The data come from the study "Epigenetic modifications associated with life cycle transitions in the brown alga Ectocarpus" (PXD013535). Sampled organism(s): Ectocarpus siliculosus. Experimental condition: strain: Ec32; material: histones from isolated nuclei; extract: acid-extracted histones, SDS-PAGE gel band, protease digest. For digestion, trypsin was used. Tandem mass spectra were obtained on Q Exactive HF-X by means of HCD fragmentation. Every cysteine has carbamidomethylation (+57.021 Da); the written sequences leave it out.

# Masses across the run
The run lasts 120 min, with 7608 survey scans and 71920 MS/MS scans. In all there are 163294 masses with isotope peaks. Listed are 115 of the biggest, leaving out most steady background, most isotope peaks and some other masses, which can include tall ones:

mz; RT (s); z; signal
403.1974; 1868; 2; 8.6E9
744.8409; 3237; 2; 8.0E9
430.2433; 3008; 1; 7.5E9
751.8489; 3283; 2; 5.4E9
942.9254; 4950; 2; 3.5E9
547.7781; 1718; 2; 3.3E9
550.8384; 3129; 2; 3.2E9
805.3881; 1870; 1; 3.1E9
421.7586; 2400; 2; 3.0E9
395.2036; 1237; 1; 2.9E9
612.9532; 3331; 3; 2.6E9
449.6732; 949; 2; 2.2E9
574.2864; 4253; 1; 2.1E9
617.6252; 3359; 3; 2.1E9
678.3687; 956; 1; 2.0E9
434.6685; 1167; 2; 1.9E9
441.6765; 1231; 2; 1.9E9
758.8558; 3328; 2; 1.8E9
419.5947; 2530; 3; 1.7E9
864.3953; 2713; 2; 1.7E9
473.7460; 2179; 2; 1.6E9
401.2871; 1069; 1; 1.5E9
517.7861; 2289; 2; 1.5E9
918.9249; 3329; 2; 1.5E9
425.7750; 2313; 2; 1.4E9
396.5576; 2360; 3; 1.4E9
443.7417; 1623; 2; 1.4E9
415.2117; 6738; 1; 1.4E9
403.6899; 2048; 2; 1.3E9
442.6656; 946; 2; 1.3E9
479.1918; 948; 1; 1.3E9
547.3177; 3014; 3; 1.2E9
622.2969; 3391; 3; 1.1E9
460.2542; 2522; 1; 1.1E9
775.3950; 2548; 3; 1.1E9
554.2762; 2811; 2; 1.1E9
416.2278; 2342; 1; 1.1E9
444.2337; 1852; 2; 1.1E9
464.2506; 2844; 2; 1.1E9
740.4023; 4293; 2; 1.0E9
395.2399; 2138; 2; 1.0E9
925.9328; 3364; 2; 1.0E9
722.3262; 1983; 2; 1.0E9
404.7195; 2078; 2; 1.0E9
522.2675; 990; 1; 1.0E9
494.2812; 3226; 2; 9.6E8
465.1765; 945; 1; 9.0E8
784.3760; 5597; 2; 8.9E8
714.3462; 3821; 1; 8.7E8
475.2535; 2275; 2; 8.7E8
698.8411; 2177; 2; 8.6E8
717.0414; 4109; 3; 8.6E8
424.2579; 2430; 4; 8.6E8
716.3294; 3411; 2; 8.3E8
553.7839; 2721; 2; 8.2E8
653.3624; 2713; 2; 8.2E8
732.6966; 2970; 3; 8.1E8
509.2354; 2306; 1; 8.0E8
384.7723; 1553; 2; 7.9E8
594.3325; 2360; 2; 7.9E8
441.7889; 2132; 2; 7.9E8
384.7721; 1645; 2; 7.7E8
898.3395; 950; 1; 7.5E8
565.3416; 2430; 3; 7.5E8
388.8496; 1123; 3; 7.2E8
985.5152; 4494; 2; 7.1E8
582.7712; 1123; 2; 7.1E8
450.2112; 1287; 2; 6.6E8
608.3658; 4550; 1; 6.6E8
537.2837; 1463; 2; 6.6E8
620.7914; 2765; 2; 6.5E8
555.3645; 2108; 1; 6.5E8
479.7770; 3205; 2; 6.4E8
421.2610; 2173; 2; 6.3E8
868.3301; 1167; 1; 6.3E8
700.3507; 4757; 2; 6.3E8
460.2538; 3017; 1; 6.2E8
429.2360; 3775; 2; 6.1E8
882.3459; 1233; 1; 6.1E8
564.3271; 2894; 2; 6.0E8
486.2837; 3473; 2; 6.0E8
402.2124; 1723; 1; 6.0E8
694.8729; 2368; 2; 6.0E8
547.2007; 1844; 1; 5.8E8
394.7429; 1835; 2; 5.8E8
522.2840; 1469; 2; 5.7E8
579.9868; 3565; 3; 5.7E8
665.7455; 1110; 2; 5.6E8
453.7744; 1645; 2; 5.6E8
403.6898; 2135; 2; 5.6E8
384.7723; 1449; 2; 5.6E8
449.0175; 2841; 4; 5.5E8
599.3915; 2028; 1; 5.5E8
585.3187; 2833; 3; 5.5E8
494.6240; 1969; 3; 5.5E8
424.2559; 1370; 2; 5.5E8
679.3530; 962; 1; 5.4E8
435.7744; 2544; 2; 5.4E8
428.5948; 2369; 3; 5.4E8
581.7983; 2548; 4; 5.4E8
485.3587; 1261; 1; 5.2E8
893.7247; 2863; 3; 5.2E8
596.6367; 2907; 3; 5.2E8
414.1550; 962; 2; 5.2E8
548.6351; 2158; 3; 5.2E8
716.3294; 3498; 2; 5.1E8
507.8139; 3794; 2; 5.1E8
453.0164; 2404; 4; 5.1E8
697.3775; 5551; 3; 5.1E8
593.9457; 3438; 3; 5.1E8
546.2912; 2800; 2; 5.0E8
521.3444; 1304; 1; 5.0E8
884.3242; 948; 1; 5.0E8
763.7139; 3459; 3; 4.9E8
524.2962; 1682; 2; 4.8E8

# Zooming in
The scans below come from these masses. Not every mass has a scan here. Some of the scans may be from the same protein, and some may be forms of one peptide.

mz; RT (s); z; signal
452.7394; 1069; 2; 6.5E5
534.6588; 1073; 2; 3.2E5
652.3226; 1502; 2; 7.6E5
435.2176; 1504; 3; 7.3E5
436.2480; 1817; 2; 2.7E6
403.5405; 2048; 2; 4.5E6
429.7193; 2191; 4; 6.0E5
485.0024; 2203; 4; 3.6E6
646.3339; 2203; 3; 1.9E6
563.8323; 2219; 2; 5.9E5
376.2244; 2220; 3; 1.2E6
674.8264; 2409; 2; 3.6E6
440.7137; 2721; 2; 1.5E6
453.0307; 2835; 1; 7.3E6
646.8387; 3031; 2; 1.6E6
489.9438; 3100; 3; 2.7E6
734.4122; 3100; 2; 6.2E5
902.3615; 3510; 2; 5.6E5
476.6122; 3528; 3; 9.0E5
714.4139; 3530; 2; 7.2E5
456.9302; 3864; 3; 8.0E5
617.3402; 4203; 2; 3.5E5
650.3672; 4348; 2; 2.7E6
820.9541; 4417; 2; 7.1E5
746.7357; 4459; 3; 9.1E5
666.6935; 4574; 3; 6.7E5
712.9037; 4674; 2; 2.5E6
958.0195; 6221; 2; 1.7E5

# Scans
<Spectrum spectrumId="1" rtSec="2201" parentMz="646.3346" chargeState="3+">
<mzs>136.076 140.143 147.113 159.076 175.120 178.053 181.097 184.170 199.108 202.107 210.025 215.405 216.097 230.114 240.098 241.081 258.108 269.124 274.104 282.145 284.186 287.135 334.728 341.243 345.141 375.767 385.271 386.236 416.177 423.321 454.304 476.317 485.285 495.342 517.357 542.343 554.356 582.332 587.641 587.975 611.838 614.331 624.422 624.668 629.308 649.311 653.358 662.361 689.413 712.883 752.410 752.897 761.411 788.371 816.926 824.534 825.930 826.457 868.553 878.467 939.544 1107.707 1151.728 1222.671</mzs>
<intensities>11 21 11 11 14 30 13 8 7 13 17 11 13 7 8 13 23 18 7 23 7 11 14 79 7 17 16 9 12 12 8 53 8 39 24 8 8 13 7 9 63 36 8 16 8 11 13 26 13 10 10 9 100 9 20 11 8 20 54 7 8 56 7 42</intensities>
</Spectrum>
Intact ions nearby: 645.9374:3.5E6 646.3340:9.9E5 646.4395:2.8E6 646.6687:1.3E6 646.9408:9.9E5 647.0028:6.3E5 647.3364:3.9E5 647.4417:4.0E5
Fragment annotation: y1 +K = 147.113 | y4 +PAA = 386.236 | y5 +R = 542.343 | y6 +F = 689.413 | y7 +H = 826.457 | y8 +L = 939.544 | y11 +PGE = 1222.671 | y11²⁺ = 611.838 | y12²⁺ +T = 662.361 | y13²⁺ +T = 712.883 | y14²⁺ +P = 761.411 | y15²⁺ +E = 825.930 | b2 +AS = 159.076 | b3 +Q = 287.135 | b4 +E = 416.177 | y12-H2O²⁺ = 653.358 | y14-H2O²⁺ = 752.410 | y14-NH3²⁺ = 752.897 | y15-H2O²⁺ = 816.926 | b3-H2O = 269.124 | SQE internal = 345.141
Proposed sequence: ASQEPTTPGELHFRPAAK [0.99]
Source protein: N-acetyltransferase domain-containing protein (Esi_0019_0068, D8LH77)

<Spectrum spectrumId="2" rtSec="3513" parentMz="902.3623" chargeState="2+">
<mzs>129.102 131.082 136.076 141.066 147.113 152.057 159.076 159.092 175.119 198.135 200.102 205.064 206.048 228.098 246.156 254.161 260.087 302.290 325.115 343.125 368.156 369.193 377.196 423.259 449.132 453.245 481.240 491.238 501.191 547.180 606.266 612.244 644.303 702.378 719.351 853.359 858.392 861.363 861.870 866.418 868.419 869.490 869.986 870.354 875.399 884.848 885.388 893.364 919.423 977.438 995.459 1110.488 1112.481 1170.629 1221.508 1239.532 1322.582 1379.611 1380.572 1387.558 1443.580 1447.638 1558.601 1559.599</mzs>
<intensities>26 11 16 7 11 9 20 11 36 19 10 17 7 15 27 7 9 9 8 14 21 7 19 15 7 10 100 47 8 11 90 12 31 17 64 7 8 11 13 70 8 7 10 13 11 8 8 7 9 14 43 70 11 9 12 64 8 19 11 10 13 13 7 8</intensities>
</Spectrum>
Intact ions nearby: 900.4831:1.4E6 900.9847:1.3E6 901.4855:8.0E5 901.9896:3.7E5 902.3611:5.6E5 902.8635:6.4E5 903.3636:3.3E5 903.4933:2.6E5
Fragment annotation: y1 +R = 175.119 | y2 +A = 246.156 | y3 +M = 377.196 | y4 +N = 491.238 | y5 +D = 606.266 | y6 +I = 719.351 | y7 +F = 866.418 | y8 +E = 995.459 | y9 +D = 1110.488 | y10 +E = 1239.532 | y12 +GM(+15.99) = 1443.580 | y13 +D = 1558.601 | b2 +GT = 159.076 | b2-H2O = 141.066 | b3-H2O = 228.098 | b4-H2O = 343.125 | b6-CH4SO = 501.191 | b6-H2O = 547.180 | a2 = 131.082 | parent-H2O²⁺ = 893.364 | GM(+15.99) internal = 205.064 | SDG internal = 260.087 | DGM(+15.99)E internal = 449.132 | y13 M+1 = 1559.599
Proposed sequence: GTSDGM(+15.99)EDEFIDNMAR [0.99]
Source protein: Sarcosine-dimethylglycine methyltransferase (Esi_0700_0001, D7G5Z7)

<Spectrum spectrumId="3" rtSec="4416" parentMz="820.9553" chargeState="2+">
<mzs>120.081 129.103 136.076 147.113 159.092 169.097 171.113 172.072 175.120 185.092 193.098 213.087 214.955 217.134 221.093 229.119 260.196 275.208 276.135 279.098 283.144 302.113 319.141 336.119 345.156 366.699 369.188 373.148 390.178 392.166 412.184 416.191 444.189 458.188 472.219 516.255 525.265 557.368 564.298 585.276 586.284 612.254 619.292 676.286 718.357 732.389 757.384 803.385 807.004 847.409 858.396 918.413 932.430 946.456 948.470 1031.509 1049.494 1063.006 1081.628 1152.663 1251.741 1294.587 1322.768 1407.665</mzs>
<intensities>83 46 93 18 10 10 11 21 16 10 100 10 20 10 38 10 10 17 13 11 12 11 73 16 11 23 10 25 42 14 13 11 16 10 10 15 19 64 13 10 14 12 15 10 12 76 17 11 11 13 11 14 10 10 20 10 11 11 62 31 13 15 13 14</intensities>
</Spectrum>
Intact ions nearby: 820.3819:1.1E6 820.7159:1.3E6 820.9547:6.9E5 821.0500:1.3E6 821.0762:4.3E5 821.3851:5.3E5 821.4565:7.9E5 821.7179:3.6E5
Fragment annotation: y1 +K = 147.113 | y2 +L = 260.196 | y5 +PTV = 557.368 | y10 = 1081.628 | y11 +A = 1152.663 | y12 +V = 1251.741 | y13 +A = 1322.768 | b2 +NG = 172.072 | b3 +F = 319.141 | b4 +A = 390.178 | y1-H2O = 129.103 | b3-NH3 = 302.113 | b4-NH3 = 373.148 | b5-NH3 = 472.219 | GFA internal = 276.135 | PANE internal = 412.184 | PANEI internal = 525.265 | immonium F = 120.081
Proposed sequence: NGFAVAPANEIPTVLK [0.99]
Source protein: N-acetyltransferase domain-containing protein (Esi_0019_0068, D8LH77)
Probable second peptide in the scan: GYDPFM(+15.99)NLVLDETTDPASSDKK [z=3] - b2 = 221.093 | y2 = 275.208 | b3 = 336.119 | y5 = 564.298 | y7 = 732.389 | y9 = 948.470

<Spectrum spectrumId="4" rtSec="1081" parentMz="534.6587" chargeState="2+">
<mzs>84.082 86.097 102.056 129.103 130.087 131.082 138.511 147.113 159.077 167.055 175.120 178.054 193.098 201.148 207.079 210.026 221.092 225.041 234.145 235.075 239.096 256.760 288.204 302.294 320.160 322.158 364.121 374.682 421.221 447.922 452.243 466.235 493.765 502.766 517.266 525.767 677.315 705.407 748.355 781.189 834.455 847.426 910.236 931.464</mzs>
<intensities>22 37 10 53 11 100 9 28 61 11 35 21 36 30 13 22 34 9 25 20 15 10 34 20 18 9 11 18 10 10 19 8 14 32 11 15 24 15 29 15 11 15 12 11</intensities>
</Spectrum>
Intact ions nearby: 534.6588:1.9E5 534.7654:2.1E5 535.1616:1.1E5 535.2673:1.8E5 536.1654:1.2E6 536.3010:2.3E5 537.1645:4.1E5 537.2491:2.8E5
Fragment annotation: no ion series assigned
Proposed sequence: no peptide assigned

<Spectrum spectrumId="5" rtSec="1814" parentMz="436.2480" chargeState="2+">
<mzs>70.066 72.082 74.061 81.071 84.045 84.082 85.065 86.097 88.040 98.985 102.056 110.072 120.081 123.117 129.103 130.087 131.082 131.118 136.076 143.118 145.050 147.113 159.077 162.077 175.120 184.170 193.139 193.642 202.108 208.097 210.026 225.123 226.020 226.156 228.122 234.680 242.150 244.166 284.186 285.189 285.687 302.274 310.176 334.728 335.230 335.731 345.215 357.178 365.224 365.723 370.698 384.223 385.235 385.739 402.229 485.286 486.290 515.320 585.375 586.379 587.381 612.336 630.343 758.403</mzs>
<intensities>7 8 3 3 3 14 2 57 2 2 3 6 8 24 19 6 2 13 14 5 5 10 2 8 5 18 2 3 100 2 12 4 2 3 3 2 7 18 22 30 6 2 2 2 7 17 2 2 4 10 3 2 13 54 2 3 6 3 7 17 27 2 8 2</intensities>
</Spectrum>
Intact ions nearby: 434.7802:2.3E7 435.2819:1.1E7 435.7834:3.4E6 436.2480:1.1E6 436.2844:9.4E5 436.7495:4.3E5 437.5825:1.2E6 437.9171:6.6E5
Fragment annotation: y1 +K = 147.113 | y2 +P = 244.166 | y3 +T = 345.215 | y4 +G = 402.229 | y5 +L = 515.320 | y6 +D = 630.343 | y7 +Q = 758.403 | b2 +LQ = 242.150 | b3 +D = 357.178 | y1-H2O = 129.103 | y1-NH3 = 130.087 | y2-H2O = 226.156 | y4-H2O = 384.223 | y6-H2O = 612.336 | y7-H2O²⁺ = 370.698 | b2-NH3 = 225.123 | immonium P = 70.066 | immonium T = 74.061 | immonium Q-NH3 = 84.045 | immonium K-NH3 = 84.082 | immonium L/I = 86.097 | immonium D = 88.040
Proposed sequence: LQDLGTPK [0.99]
Source protein: Sarcosine-dimethylglycine methyltransferase (Esi_0700_0001, D7G5Z7)

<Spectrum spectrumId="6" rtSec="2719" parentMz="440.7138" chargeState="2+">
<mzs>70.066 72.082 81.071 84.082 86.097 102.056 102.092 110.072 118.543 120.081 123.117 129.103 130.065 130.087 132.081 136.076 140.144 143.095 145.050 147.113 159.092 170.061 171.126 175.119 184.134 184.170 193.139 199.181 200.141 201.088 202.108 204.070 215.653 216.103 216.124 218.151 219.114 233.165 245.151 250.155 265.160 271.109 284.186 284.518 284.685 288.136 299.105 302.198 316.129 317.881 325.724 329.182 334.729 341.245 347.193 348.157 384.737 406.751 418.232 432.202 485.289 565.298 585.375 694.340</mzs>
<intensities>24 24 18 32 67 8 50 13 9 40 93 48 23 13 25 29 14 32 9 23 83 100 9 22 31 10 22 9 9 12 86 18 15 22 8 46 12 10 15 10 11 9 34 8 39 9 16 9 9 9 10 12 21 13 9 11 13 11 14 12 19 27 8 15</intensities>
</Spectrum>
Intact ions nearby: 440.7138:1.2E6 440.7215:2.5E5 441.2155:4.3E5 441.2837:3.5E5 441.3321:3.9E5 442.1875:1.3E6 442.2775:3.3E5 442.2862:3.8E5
Fragment annotation: y1 +K = 147.113 | y2 +A = 218.151 | y3 +E = 347.193 | y4 +A = 418.232 | y5 +F = 565.298 | y6 +E = 694.340 | b2 +WE = 316.129 | y1-H2O = 129.103 | y1-NH3 = 130.087 | y2-H2O = 200.141 | y3-H2O = 329.182 | a2 = 288.136 | parent-NH3²⁺ = 432.202 | EFA internal = 348.157 | immonium K-NH3 = 84.082 | immonium E = 102.056 | immonium F = 120.081 | immonium W = 159.092
Proposed sequence: WEFAEAK [0.99]
Source protein: Glucosylceramidase, family GH30 (Esi_0015_0036, D8LFH3)

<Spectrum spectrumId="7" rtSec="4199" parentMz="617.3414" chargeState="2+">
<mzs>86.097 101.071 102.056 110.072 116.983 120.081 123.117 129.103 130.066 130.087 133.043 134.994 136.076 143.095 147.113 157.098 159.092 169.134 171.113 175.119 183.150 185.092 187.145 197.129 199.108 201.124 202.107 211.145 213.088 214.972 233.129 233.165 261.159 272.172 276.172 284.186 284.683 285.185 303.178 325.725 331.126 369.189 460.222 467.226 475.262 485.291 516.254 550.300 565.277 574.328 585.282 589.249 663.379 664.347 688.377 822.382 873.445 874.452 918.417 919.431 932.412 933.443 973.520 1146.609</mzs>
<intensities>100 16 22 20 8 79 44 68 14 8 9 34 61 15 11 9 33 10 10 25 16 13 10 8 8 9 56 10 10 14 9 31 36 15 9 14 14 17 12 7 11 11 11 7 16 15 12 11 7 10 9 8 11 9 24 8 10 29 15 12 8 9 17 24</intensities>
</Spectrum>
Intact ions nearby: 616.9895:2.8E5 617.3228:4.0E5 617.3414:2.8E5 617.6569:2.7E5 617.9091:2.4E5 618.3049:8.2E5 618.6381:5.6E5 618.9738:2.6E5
Fragment annotation: y1 +R = 175.119 | y5 = 475.262 | y6 +V = 574.328 | y7 +N = 688.377 | y8 +W = 874.452 | y9 +V = 973.520 | b2 +LF = 261.159 | a2 = 233.165 | immonium L/I = 86.097 | immonium F = 120.081 | immonium W = 159.092
Proposed sequence: LFVWNVASAAR [0.99]
Source protein: Uncharacterized protein (Esi_0034_0075, D7FY77)

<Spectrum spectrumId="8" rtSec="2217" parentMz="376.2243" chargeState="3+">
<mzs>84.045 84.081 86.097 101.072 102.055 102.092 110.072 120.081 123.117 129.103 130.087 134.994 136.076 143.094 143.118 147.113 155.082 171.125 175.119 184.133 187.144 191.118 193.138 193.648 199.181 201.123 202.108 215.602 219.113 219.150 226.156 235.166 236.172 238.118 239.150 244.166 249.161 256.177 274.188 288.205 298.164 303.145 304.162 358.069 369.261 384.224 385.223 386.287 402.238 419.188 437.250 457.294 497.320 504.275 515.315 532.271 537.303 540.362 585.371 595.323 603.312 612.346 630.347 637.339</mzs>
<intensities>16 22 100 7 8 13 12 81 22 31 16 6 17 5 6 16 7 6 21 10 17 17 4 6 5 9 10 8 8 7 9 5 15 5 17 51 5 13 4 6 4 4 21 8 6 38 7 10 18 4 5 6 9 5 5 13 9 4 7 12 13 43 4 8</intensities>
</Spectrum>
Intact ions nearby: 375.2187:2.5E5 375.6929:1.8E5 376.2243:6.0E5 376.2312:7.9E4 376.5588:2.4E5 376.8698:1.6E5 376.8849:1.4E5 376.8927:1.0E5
Relative to scan 5, the neutral mass is about 255.17 Da heavier. Shared peaks include scan 5's y1, y2, y4, y5 and y6. Moved by the same mass: that scan's b2 to 497.320 (b4 here), b3 to 612.346 (b5 here).
Fragment annotation: y1 +K = 147.113 | y2 +P = 244.166 | y4 +GT = 402.238 | y5 +L = 515.315 | y6 +D = 630.347 | b2 +VR = 256.177 | b3 +L = 369.261 | b4 +Q = 497.320 | b4²⁺ = 249.161 | b5 +D = 612.346 | y1-H2O = 129.103 | y1-NH3 = 130.087 | y2-H2O = 226.156 | y4-H2O = 384.224 | b2-NH3 = 239.150 | b2-NH3²⁺ = 120.081 | b5-NH3 = 595.323 | b5-NH3²⁺ = 298.164 | immonium Q-NH3 = 84.045 | immonium K-NH3 = 84.081 | immonium L/I = 86.097 | immonium Q = 101.072
Proposed sequence: VRLQDLGTPK [0.99]
Source protein: Sarcosine-dimethylglycine methyltransferase (Esi_0700_0001, D7G5Z7)

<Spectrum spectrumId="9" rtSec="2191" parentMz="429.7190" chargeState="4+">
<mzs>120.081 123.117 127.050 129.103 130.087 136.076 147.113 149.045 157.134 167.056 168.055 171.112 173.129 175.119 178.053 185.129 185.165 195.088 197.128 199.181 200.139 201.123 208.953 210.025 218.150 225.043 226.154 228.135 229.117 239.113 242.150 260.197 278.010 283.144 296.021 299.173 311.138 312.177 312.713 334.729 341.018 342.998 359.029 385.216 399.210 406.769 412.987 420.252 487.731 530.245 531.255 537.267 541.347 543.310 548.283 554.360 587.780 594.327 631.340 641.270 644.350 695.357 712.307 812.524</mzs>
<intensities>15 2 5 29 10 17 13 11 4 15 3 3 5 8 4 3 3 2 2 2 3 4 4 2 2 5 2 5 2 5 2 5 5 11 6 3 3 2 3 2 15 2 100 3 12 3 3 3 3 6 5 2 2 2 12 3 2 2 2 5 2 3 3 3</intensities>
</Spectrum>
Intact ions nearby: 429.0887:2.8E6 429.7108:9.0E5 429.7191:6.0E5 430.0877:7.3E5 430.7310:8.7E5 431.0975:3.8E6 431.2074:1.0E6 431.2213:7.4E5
Fragment annotation: y1 +R = 175.119 | y2 +H = 312.177 | y3 +S = 399.210 | y4 +M = 530.245 | b2 +TH = 239.113 | b8²⁺ = 487.731 | b9²⁺ +V = 537.267 | immonium Y = 136.076
Proposed sequence: THYESVKEVLMSHR [0.90]
Source protein: Sarcosine-dimethylglycine methyltransferase (Esi_0700_0001, D7G5Z7)

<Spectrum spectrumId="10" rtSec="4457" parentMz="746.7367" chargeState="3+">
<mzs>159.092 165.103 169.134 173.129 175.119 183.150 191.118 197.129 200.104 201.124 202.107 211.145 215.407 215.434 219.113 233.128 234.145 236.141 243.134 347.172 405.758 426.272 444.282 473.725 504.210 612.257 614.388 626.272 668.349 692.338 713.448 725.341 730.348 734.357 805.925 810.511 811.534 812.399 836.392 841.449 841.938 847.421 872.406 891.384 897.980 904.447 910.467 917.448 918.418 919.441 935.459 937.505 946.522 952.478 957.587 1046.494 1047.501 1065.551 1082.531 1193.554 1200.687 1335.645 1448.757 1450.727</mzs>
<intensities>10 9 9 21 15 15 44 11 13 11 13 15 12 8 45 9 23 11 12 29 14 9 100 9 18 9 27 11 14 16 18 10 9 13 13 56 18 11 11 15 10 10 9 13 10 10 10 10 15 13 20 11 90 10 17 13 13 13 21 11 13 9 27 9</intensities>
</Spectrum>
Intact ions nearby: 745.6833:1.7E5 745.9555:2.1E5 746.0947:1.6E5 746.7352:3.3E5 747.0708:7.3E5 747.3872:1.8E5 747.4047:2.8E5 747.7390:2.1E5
Fragment annotation: y2 +SK = 234.145 | y4 +PL = 444.282 | y6 +GL = 614.388 | y7 +V = 713.448 | y8 +P = 810.511 | y8²⁺ = 405.758 | y9 +F = 957.587 | y12 +GSV = 1200.687 | y16²⁺ = 805.925 | y17²⁺ +A = 841.449 | y19²⁺ +PL = 946.522 | b2 +FA = 219.113 | b3 +Q = 347.172 | y4-H2O = 426.272 | y19-H2O²⁺ = 937.505 | a2 = 191.118 | PV-CO internal = 169.134 | LS-CO internal = 173.129 | PL-CO internal = 183.150 | PV internal = 197.129 | AQ internal = 200.104 | LS internal = 201.124 | PL internal = 211.145
Proposed sequence: FAQPLASEGHGSVFPVGLPLSK [0.99]
Source protein: DUSP domain-containing protein (Esi_0126_0059, D8LDU8)

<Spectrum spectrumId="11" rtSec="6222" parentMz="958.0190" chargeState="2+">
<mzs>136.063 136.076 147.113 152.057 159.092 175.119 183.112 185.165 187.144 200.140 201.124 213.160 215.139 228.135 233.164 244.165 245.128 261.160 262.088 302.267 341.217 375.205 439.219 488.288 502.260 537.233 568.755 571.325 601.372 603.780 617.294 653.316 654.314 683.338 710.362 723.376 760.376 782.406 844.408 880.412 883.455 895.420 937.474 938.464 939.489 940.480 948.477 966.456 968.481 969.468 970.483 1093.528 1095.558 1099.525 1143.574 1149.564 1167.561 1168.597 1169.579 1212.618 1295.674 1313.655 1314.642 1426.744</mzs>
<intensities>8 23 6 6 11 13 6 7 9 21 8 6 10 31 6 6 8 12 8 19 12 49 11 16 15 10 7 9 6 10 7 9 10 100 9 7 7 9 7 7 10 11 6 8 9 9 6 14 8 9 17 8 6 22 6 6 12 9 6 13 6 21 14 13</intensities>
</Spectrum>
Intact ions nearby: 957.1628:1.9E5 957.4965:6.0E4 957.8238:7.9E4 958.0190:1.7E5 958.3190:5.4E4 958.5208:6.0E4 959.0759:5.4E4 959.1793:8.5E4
Fragment annotation: y1 +K = 147.113 | y3 +YE = 439.219 | y5 +PF = 683.338 | y6 +V = 782.406 | y7 +T = 883.455 | y8 +S = 970.483 | y9 +E = 1099.525 | y10 +L = 1212.618 | y11 +T = 1313.655 | y12 +L = 1426.744 | b2 +NL = 228.135 | b3 +F = 375.205 | b4 +L = 488.288 | b5 +L = 601.372 | y11-H2O = 1295.674 | a2 = 200.140 | TV-H2O internal = 183.112 | LT-CO internal = 187.144 | TV internal = 201.124 | LT internal = 215.139 | LF-CO internal = 233.164 | PF internal = 245.128 | LF internal = 261.160 | PFYE internal = 537.233 | immonium Y = 136.076
Proposed sequence: NLFLLTLESTVPFYEK at M+1 [0.99]
Source protein: N-acetyltransferase domain-containing protein (Esi_0019_0068, D8LH77)

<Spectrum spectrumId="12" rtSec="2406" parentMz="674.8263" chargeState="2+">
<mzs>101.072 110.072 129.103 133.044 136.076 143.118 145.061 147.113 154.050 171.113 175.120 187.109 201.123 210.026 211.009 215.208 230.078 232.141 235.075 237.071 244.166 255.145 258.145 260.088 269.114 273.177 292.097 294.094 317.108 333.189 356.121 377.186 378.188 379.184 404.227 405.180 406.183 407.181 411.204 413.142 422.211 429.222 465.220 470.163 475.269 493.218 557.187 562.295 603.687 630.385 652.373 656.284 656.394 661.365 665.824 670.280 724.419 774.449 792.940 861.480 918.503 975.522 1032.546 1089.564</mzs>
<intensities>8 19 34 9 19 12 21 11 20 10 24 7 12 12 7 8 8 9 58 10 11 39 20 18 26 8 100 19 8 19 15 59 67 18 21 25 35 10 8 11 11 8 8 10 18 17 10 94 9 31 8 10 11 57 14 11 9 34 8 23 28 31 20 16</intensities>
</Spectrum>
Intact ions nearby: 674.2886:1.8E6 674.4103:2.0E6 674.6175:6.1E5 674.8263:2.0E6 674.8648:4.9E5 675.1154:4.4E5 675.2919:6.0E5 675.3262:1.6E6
Fragment annotation: y1 +R = 175.120 | y2 +G = 232.141 | y3 +T = 333.189 | y4 +A = 404.227 | y6 +SA = 562.295 | y7 +V = 661.365 | y8 +L = 774.449 | y9 +S = 861.480 | y10 +G = 918.503 | y11 +G = 975.522 | y12 +G = 1032.546 | y13 +G = 1089.564 | b2 +SG = 145.061 | b3 +D = 260.088 | b4 +G = 317.108 | b5-H2O = 356.121 | b6-H2O = 413.142 | b7-H2O = 470.163 | b9-H2O = 670.280 | parent-H2O²⁺ = 665.824 | GDG internal = 230.078 | GSL internal = 258.145
Proposed sequence: SGDGGGGSLVSAATGR [0.99]
Source protein: Glucosylceramidase, family GH30 (Esi_0015_0036, D8LFH3)

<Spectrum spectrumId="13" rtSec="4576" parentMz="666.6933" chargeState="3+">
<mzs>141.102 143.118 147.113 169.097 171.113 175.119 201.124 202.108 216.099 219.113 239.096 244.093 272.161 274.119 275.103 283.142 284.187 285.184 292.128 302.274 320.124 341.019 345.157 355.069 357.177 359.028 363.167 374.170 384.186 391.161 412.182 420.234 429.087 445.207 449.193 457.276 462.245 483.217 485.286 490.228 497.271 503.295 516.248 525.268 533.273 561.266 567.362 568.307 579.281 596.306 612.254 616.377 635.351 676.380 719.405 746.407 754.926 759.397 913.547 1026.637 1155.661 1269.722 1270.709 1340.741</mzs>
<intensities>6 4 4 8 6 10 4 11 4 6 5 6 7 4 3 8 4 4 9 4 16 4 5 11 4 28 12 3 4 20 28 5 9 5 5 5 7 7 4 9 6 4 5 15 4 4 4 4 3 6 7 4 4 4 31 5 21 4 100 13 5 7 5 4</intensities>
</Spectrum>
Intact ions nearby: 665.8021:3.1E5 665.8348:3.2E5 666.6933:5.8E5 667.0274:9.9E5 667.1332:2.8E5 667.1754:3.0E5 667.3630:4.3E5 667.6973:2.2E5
Fragment annotation: y1 +R = 175.119 | y4 +KAE = 503.295 | y5 +L = 616.377 | y8 +PTV = 913.547 | y8²⁺ = 457.276 | y9 +I = 1026.637 | y10 +E = 1155.661 | y11 +N = 1269.722 | y12 +A = 1340.741 | y13²⁺ +P = 719.405 | y14²⁺ +A = 754.926 | b3 +N(+0.98)GF = 320.124 | b4 +A = 391.161 | b5 +V = 490.228 | b6 +A = 561.266 | y4-H2O = 485.286 | y14-NH3²⁺ = 746.407 | a3 = 292.128 | a4 = 363.167 | a6 = 533.273 | AP-CO internal = 141.102 | AV-CO internal = 143.118 | AP internal = 169.097 | AV internal = 171.113 | TV internal = 201.124 | NE-CO internal = 216.099 | FA internal = 219.113 | NE internal = 244.093 | PAN internal = 283.142 | NEI internal = 357.177 | PANE internal = 412.182 | PANEI internal = 525.268
Proposed sequence: N(+0.98)GFAVAPANEIPTVLKAER [0.95]
Source protein: N-acetyltransferase domain-containing protein (Esi_0019_0068, D8LH77)

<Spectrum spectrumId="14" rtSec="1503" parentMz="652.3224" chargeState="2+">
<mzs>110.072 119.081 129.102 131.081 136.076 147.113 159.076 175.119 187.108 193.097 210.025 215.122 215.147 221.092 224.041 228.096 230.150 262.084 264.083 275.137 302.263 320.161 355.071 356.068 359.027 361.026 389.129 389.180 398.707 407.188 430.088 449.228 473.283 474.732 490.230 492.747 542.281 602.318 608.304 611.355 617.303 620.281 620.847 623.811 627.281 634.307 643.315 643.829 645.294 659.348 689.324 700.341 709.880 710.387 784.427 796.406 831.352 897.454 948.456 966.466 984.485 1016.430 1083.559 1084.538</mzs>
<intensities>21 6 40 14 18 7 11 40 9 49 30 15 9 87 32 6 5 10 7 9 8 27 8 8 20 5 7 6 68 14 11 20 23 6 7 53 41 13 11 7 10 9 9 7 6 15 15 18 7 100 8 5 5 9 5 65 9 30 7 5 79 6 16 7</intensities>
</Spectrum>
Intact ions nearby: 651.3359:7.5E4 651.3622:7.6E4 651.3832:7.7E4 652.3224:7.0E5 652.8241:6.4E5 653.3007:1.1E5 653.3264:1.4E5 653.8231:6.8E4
Fragment annotation: y1 +R = 175.119 | y4 +GQI = 473.283 | y6 +GE = 659.348 | y7 +H = 796.406 | y7²⁺ = 398.707 | y8 +T = 897.454 | y8²⁺ = 449.228 | y9 +S = 984.485 | y9²⁺ = 492.747 | y10 +V = 1083.559 | y10²⁺ = 542.281 | y11²⁺ +Y = 623.811 | b2 +GY = 221.092 | b3 +V = 320.161 | b4 +S = 407.188 | b6 +TH = 645.294 | b4-H2O = 389.180 | b5-H2O = 490.230 | a2 = 193.097 | a6 = 617.303 | parent-H2O²⁺ = 643.315 | VS internal = 187.108 | immonium H = 110.072 | immonium Y = 136.076
Proposed sequence: GYVSTHGEGQIR [0.99]
Source protein: N-acetyltransferase domain-containing protein (Esi_0019_0068, D8LH77)

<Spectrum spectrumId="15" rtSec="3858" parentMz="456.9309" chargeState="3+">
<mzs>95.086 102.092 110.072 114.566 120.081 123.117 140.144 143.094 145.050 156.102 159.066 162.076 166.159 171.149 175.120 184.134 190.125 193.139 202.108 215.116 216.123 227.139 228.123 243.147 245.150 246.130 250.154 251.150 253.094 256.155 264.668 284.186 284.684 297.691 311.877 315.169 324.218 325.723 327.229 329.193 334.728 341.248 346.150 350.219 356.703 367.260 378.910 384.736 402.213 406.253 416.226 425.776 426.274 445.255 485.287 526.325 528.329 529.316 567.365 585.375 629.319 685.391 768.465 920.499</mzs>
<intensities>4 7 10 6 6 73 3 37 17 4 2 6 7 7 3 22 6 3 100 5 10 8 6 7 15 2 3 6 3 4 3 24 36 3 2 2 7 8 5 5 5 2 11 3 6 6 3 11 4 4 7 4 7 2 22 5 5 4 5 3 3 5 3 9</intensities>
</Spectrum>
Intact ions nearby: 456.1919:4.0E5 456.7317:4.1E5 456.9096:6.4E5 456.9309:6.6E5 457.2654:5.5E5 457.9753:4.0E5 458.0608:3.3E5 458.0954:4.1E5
Fragment annotation: y1 +R = 175.120 | y3 +PG = 329.193 | y4 +S = 416.226 | y8 = 920.499 | y2-NH3 = 215.116 | y5-H2O²⁺ = 256.155 | b5-H2O = 528.329 | b5-H2O²⁺ = 264.668 | a2 = 171.149 | immonium H = 110.072 | immonium F = 120.081
Proposed sequence: VVLHPFFLSPGR [0.90]
Source protein: Sirohydrochlorin ferrochelatase, putative chloroplast (SirB, D7FP44)

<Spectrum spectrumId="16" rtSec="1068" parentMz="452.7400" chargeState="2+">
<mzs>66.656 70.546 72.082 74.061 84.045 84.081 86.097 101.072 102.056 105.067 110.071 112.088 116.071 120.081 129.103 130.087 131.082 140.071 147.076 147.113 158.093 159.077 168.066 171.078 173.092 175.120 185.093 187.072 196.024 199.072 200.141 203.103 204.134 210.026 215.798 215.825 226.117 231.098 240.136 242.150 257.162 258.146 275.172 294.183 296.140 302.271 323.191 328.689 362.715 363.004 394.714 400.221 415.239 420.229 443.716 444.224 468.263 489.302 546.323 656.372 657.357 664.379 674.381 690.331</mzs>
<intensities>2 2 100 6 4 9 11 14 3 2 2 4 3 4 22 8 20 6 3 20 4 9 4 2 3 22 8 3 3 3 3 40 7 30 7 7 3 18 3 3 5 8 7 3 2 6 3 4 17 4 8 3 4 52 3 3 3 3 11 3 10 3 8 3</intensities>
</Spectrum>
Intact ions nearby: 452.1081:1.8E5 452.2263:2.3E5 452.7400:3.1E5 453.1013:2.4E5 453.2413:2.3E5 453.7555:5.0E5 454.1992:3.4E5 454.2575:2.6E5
Fragment annotation: y1 +K = 147.113 | y2 +Q = 275.172 | y4 +TI = 489.302 | y5 +G = 546.323 | y6 +Q = 674.381 | b2 +TE = 231.098 | y1-H2O = 129.103 | y1-NH3 = 130.087 | y2-H2O = 257.162 | y2-NH3 = 258.146 | y6-H2O = 656.372 | y6-NH3 = 657.357 | y6-H2O²⁺ = 328.689 | a1 = 74.061 | a2 = 203.103 | parent-NH3²⁺ = 444.224 | QGTI internal = 400.221 | immonium E-H2O = 84.045 | immonium K-NH3 = 84.081 | immonium L/I = 86.097 | immonium Q = 101.072 | immonium E = 102.056
Proposed sequence: TEQGTIQK [0.99]
Source protein: N-acetyltransferase domain-containing protein (Esi_0019_0068, D8LH77)

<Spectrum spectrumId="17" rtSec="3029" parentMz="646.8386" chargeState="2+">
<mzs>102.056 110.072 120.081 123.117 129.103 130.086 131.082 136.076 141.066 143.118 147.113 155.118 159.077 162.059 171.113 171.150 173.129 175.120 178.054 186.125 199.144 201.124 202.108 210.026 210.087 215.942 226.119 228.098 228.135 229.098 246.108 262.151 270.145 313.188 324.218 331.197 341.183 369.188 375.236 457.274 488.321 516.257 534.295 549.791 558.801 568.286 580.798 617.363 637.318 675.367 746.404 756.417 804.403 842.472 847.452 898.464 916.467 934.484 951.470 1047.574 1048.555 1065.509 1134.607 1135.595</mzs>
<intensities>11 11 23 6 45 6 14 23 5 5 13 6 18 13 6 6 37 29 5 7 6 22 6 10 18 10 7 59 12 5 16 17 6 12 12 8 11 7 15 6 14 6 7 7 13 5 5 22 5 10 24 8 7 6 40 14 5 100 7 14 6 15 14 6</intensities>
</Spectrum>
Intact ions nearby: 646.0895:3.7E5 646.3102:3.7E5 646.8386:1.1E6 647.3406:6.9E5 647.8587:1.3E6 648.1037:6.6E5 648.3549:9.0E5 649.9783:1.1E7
Fragment annotation: y1 +R = 175.120 | y2 +S = 262.151 | y3 +L = 375.236 | y4 +I = 488.321 | y5 +E = 617.363 | y6 +E = 746.404 | y7 +T = 847.452 | y8 +S = 934.484 | y9 +L = 1047.574 | y10 +S = 1134.607 | b2 +AS = 159.077 | b3 +S = 246.108 | y8-H2O = 916.467 | y10-H2O²⁺ = 558.801 | b2-H2O = 141.066 | b3-H2O = 228.098 | b4-H2O = 341.183 | a2 = 131.082 | SL-CO internal = 173.129 | SL internal = 201.124 | immonium E = 102.056
Proposed sequence: ASSLSTEEILSR [0.99]
Source protein: a variant or close relative of Sarcosine-dimethylglycine methyltransferase (Esi_0700_0001, D7G5Z7)

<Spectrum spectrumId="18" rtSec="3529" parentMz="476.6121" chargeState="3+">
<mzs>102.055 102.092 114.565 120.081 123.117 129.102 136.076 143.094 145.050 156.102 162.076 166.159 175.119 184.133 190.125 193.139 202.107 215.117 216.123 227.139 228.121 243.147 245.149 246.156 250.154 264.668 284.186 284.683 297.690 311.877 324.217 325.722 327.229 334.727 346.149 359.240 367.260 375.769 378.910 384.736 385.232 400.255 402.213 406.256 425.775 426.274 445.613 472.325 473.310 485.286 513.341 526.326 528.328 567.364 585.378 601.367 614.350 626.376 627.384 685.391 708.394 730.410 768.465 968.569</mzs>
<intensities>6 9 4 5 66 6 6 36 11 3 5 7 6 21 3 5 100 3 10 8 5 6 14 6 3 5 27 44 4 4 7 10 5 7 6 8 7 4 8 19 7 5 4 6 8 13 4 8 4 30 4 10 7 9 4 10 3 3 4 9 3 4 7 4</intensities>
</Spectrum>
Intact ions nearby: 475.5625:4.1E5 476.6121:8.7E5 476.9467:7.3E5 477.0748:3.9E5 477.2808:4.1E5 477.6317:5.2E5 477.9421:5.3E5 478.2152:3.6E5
Fragment annotation: y1 +R = 175.119 | y2 +A = 246.156 | y3 +L = 359.240 | y4 +L = 472.325 | y5 +E = 601.367 | y6 +E = 730.410 | b4 = 400.255 | b5 +L = 513.341 | b6 +N = 627.384 | immonium E = 102.055
Proposed sequence: KASILNAEELLAR [0.90]
Source protein: Sarcosine-dimethylglycine methyltransferase (Esi_0700_0001, D7G5Z7)

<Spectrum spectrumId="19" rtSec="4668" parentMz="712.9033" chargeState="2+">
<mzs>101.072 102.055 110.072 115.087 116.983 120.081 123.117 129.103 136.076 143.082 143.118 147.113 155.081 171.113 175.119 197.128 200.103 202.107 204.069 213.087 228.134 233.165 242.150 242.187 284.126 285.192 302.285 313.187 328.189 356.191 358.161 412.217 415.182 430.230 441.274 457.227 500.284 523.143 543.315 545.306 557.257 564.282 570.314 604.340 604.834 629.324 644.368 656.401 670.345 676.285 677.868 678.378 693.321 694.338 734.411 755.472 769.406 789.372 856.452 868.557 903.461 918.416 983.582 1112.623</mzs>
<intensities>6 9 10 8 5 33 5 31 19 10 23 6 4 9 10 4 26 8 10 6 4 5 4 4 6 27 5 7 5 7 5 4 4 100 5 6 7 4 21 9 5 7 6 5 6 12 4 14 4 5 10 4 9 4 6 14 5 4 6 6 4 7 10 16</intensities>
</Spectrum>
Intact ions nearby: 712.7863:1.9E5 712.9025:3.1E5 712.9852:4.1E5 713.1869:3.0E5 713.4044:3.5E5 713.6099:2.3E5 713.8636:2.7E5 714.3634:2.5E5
Fragment annotation: y1 +K = 147.113 | y4 +PGE = 430.230 | y5 +I = 543.315 | y6 +I = 656.401 | y7 +V = 755.472 | y8 +L = 868.557 | y9 +D = 983.582 | y10 +E = 1112.623 | b2 +AA = 143.082 | b3 +G = 200.103 | b4 +I = 313.187 | b6 +ED = 557.257 | b7 +L = 670.345 | b8 +V = 769.406 | y1-H2O = 129.103 | y4-H2O = 412.217 | a2 = 115.087 | a4 = 285.192 | GI-CO internal = 143.118 | PG internal = 155.081 | GI internal = 171.113 | AGI internal = 242.150 | PGE internal = 284.126 | DLV internal = 328.189 | IED internal = 358.161 | GIED internal = 415.182 | DLVI internal = 441.274 | EDLV internal = 457.227 | immonium E = 102.055
Proposed sequence: AAGIEDLVIIPGEK [0.99]
Source protein: Sarcosine-dimethylglycine methyltransferase (Esi_0700_0001, D7G5Z7)
Probable second peptide in the scan: LNQLKPVNYHFIIGSSTFLLKNEPLEEM(+15.99)LR [z=5] - y1 = 175.119 | b2 = 228.134 | b3 = 356.191 | y4 = 564.282 | y5 = 693.321 | y7 = 903.461

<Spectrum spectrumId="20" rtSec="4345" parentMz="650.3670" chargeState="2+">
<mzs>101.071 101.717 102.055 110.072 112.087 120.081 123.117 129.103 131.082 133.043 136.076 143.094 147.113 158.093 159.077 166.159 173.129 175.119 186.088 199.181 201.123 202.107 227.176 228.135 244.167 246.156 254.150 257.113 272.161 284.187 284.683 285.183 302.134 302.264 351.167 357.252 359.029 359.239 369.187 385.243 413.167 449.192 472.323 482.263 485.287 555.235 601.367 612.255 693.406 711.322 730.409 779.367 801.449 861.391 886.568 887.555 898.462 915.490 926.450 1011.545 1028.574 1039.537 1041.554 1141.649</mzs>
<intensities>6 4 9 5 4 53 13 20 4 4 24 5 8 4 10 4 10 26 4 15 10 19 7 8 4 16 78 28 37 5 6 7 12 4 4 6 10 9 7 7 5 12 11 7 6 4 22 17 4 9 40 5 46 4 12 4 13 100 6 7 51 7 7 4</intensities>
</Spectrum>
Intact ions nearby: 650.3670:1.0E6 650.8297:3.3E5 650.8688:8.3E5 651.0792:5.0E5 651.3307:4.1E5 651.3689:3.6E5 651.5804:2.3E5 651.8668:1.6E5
Compared with scan 18, this peptide measures about 128.10 Da lighter. Shared peaks include scan 18's y1, y2, y3, y4, y5 and y6. Shifted by that mass: that scan's b4 to 272.161 (b3 here), b5 to 385.243 (b4 here).
Fragment annotation: y1 +R = 175.119 | y2 +A = 246.156 | y3 +L = 359.239 | y4 +L = 472.323 | y5 +E = 601.367 | y6 +E = 730.409 | y7 +A = 801.449 | y8 +N = 915.490 | y9 +L = 1028.574 | y10 +I = 1141.649 | b2 +AS = 159.077 | b3 +I = 272.161 | b4 +L = 385.243 | y1-NH3 = 158.093 | y8-NH3 = 898.462 | y9-NH3 = 1011.545 | b3-H2O = 254.150 | b5-NH3 = 482.263 | a2 = 131.082 | a3 = 244.167 | a4 = 357.252 | SI-CO internal = 173.129 | NA internal = 186.088 | IL-CO internal = 199.181 | SI internal = 201.123 | IL internal = 227.176 | LN internal = 228.135 | immonium E = 102.055 | immonium R-NH3 = 112.087
Proposed sequence: ASILNAEELLAR [0.99]
Source protein: Sarcosine-dimethylglycine methyltransferase (Esi_0700_0001, D7G5Z7)

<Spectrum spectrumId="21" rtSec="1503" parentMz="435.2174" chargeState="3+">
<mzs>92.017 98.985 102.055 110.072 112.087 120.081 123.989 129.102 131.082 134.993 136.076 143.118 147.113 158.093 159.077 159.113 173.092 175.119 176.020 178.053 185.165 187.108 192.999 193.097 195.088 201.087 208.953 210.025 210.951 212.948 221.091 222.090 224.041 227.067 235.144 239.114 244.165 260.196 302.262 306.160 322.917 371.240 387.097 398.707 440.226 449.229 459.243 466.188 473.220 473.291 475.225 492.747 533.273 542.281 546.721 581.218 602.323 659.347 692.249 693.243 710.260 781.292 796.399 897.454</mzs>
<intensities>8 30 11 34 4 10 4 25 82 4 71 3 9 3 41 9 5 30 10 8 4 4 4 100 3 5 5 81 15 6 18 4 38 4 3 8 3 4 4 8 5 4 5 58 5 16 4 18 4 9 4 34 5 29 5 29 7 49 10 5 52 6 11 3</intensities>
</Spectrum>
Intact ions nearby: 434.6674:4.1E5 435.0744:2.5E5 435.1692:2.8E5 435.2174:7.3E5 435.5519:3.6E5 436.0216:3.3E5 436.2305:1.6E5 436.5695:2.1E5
The same neutral mass as scan 14, in a different charge state and at about the same time. Shared peaks include that scan's y1, y6, y7, y7²⁺, y8, y8²⁺, y9²⁺ and y10²⁺.
Fragment annotation: y1 +R = 175.119 | y5 = 602.323 | y6 +G = 659.347 | y7 +H = 796.399 | y7²⁺ = 398.707 | y8 +T = 897.454 | y8²⁺ = 449.229 | y9²⁺ +S = 492.747 | y10²⁺ +V = 542.281 | b2 +GY = 221.091 | y1-NH3 = 158.093 | y8-H2O²⁺ = 440.226 | y10-H2O²⁺ = 533.273 | a2 = 193.097 | VS-CO internal = 159.113 | VS internal = 187.108 | HG internal = 195.088 | TH internal = 239.114 | immonium E = 102.055 | immonium H = 110.072 | immonium R-NH3 = 112.087 | immonium Y = 136.076
Proposed sequence: GYVSTHGEGQIR [0.99]
Source protein: N-acetyltransferase domain-containing protein (Esi_0019_0068, D8LH77)

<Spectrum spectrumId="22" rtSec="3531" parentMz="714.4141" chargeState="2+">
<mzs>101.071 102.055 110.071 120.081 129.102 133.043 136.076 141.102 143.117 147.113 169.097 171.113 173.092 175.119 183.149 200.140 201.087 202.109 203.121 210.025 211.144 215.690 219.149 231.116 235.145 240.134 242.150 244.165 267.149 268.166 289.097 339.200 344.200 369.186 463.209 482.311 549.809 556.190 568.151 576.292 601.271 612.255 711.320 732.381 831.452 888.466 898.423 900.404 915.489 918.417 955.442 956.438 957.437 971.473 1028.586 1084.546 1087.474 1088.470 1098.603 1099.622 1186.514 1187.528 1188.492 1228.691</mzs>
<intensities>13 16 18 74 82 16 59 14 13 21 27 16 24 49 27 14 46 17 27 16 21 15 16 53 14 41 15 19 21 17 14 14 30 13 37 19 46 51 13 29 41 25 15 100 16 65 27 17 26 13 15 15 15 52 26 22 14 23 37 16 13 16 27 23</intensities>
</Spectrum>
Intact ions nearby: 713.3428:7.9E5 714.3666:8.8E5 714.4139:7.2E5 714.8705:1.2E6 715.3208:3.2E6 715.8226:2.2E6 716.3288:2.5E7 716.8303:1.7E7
Relative to scan 20, this peptide measures about 128.09 Da heavier. The peaks in common include that scan's y1, y8 and y9.
Fragment annotation: y1 +R = 175.119 | y8 = 915.489 | y9 +L = 1028.586 | y11 +SI = 1228.691 | b2 +KA = 200.140 | immonium E = 102.055
Proposed sequence: KASILNAEELLAR [0.90]
Source protein: Sarcosine-dimethylglycine methyltransferase (Esi_0700_0001, D7G5Z7)

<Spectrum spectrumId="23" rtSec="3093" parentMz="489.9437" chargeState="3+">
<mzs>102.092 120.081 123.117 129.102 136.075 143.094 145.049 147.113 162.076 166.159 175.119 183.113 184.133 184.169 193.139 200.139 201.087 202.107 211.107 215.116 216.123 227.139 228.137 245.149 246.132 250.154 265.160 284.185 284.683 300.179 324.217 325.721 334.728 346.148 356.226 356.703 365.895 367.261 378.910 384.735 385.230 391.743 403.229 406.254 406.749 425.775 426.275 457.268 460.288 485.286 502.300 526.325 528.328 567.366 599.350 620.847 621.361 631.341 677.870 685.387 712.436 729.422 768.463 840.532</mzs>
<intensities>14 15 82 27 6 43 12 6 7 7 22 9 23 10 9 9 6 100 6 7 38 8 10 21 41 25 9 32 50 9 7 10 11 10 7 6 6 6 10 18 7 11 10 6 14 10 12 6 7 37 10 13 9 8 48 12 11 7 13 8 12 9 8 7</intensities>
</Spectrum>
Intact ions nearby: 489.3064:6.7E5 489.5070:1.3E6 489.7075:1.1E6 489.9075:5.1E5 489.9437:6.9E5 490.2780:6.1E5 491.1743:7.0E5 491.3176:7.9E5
Fragment annotation: y1 +R = 175.119 | y3 +LD = 403.229 | y4 +V = 502.300 | y5 +P = 599.350 | y5²⁺ = 300.179 | y6 +L = 712.436 | y7 +K = 840.532 | y11²⁺ = 620.847 | y12²⁺ +N = 677.870 | b2 +LN = 228.137 | b2-NH3 = 211.107 | a2 = 200.139
Proposed sequence: LNAEEAKLPVLDR [0.99]
Source protein: Sarcosine-dimethylglycine methyltransferase (Esi_0700_0001, D7G5Z7)

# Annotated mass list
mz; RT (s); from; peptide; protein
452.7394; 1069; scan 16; TEQGTIQK; N-acetyltransferase domain-containing protein (D8LH77)
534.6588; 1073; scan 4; unknown; -
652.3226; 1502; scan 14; GYVSTHGEGQIR; N-acetyltransferase domain-containing protein (D8LH77)
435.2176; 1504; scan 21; GYVSTHGEGQIR; N-acetyltransferase domain-containing protein (D8LH77)
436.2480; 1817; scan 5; LQDLGTPK; Sarcosine-dimethylglycine methyltransferase (D7G5Z7)
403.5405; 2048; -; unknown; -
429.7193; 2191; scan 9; THYESVKEVLMSHR; Sarcosine-dimethylglycine methyltransferase (D7G5Z7)
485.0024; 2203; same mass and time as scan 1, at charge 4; ASQEPTTPGELHFRPAAK; N-acetyltransferase domain-containing protein (D8LH77)
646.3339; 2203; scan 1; ASQEPTTPGELHFRPAAK; N-acetyltransferase domain-containing protein (D8LH77)
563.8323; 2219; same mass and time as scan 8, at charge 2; VRLQDLGTPK; Sarcosine-dimethylglycine methyltransferase (D7G5Z7)
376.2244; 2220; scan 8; VRLQDLGTPK; Sarcosine-dimethylglycine methyltransferase (D7G5Z7)
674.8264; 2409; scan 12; SGDGGGGSLVSAATGR; Glucosylceramidase, family GH30 (D8LFH3)
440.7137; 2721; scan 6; WEFAEAK; Glucosylceramidase, family GH30 (D8LFH3)
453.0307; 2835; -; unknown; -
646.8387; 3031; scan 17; ASSLSTEEILSR; a variant or close relative of Sarcosine-dimethylglycine methyltransferase (D7G5Z7)
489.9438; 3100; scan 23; LNAEEAKLPVLDR; Sarcosine-dimethylglycine methyltransferase (D7G5Z7)
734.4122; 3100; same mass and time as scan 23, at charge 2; LNAEEAKLPVLDR; Sarcosine-dimethylglycine methyltransferase (D7G5Z7)
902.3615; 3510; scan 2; GTSDGM(+15.99)EDEFIDNMAR; Sarcosine-dimethylglycine methyltransferase (D7G5Z7)
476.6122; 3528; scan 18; KASILNAEELLAR; Sarcosine-dimethylglycine methyltransferase (D7G5Z7)
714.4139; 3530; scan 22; KASILNAEELLAR; Sarcosine-dimethylglycine methyltransferase (D7G5Z7)
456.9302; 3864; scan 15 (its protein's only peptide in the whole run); VVLHPFFLSPGR; SirB (rests on one peptide)
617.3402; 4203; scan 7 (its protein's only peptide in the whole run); LFVWNVASAAR; Uncharacterized protein (D7FY77) (rests on one peptide)
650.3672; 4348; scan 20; ASILNAEELLAR; Sarcosine-dimethylglycine methyltransferase (D7G5Z7)
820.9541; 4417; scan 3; NGFAVAPANEIPTVLK; N-acetyltransferase domain-containing protein (D8LH77)
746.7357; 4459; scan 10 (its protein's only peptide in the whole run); FAQPLASEGHGSVFPVGLPLSK; DUSP domain-containing protein (D8LDU8) (rests on one peptide)
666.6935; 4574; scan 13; N(+0.98)GFAVAPANEIPTVLKAER; N-acetyltransferase domain-containing protein (D8LH77)
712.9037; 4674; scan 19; AAGIEDLVIIPGEK; Sarcosine-dimethylglycine methyltransferase (D7G5Z7)
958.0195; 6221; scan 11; NLFLLTLESTVPFYEK at M+1; N-acetyltransferase domain-containing protein (D8LH77)

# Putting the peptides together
- Scans 1, 3, 11, 13, 14, 16 and 21: 6 peptides of N-acetyltransferase domain-containing protein (Esi_0019_0068, D8LH77). These scans cover residues 40-65 and 132-178 of its 198 residues.
- Scans 2, 5, 8, 9, 17, 18, 19, 20, 22 and 23: 9 peptides of Sarcosine-dimethylglycine methyltransferase (Esi_0700_0001, D7G5Z7) or of its close relatives.
- Scans 6 and 12: 2 peptides of Glucosylceramidase, family GH30 (Esi_0015_0036, D8LFH3). These scans cover residues 673-695 of its 762 residues.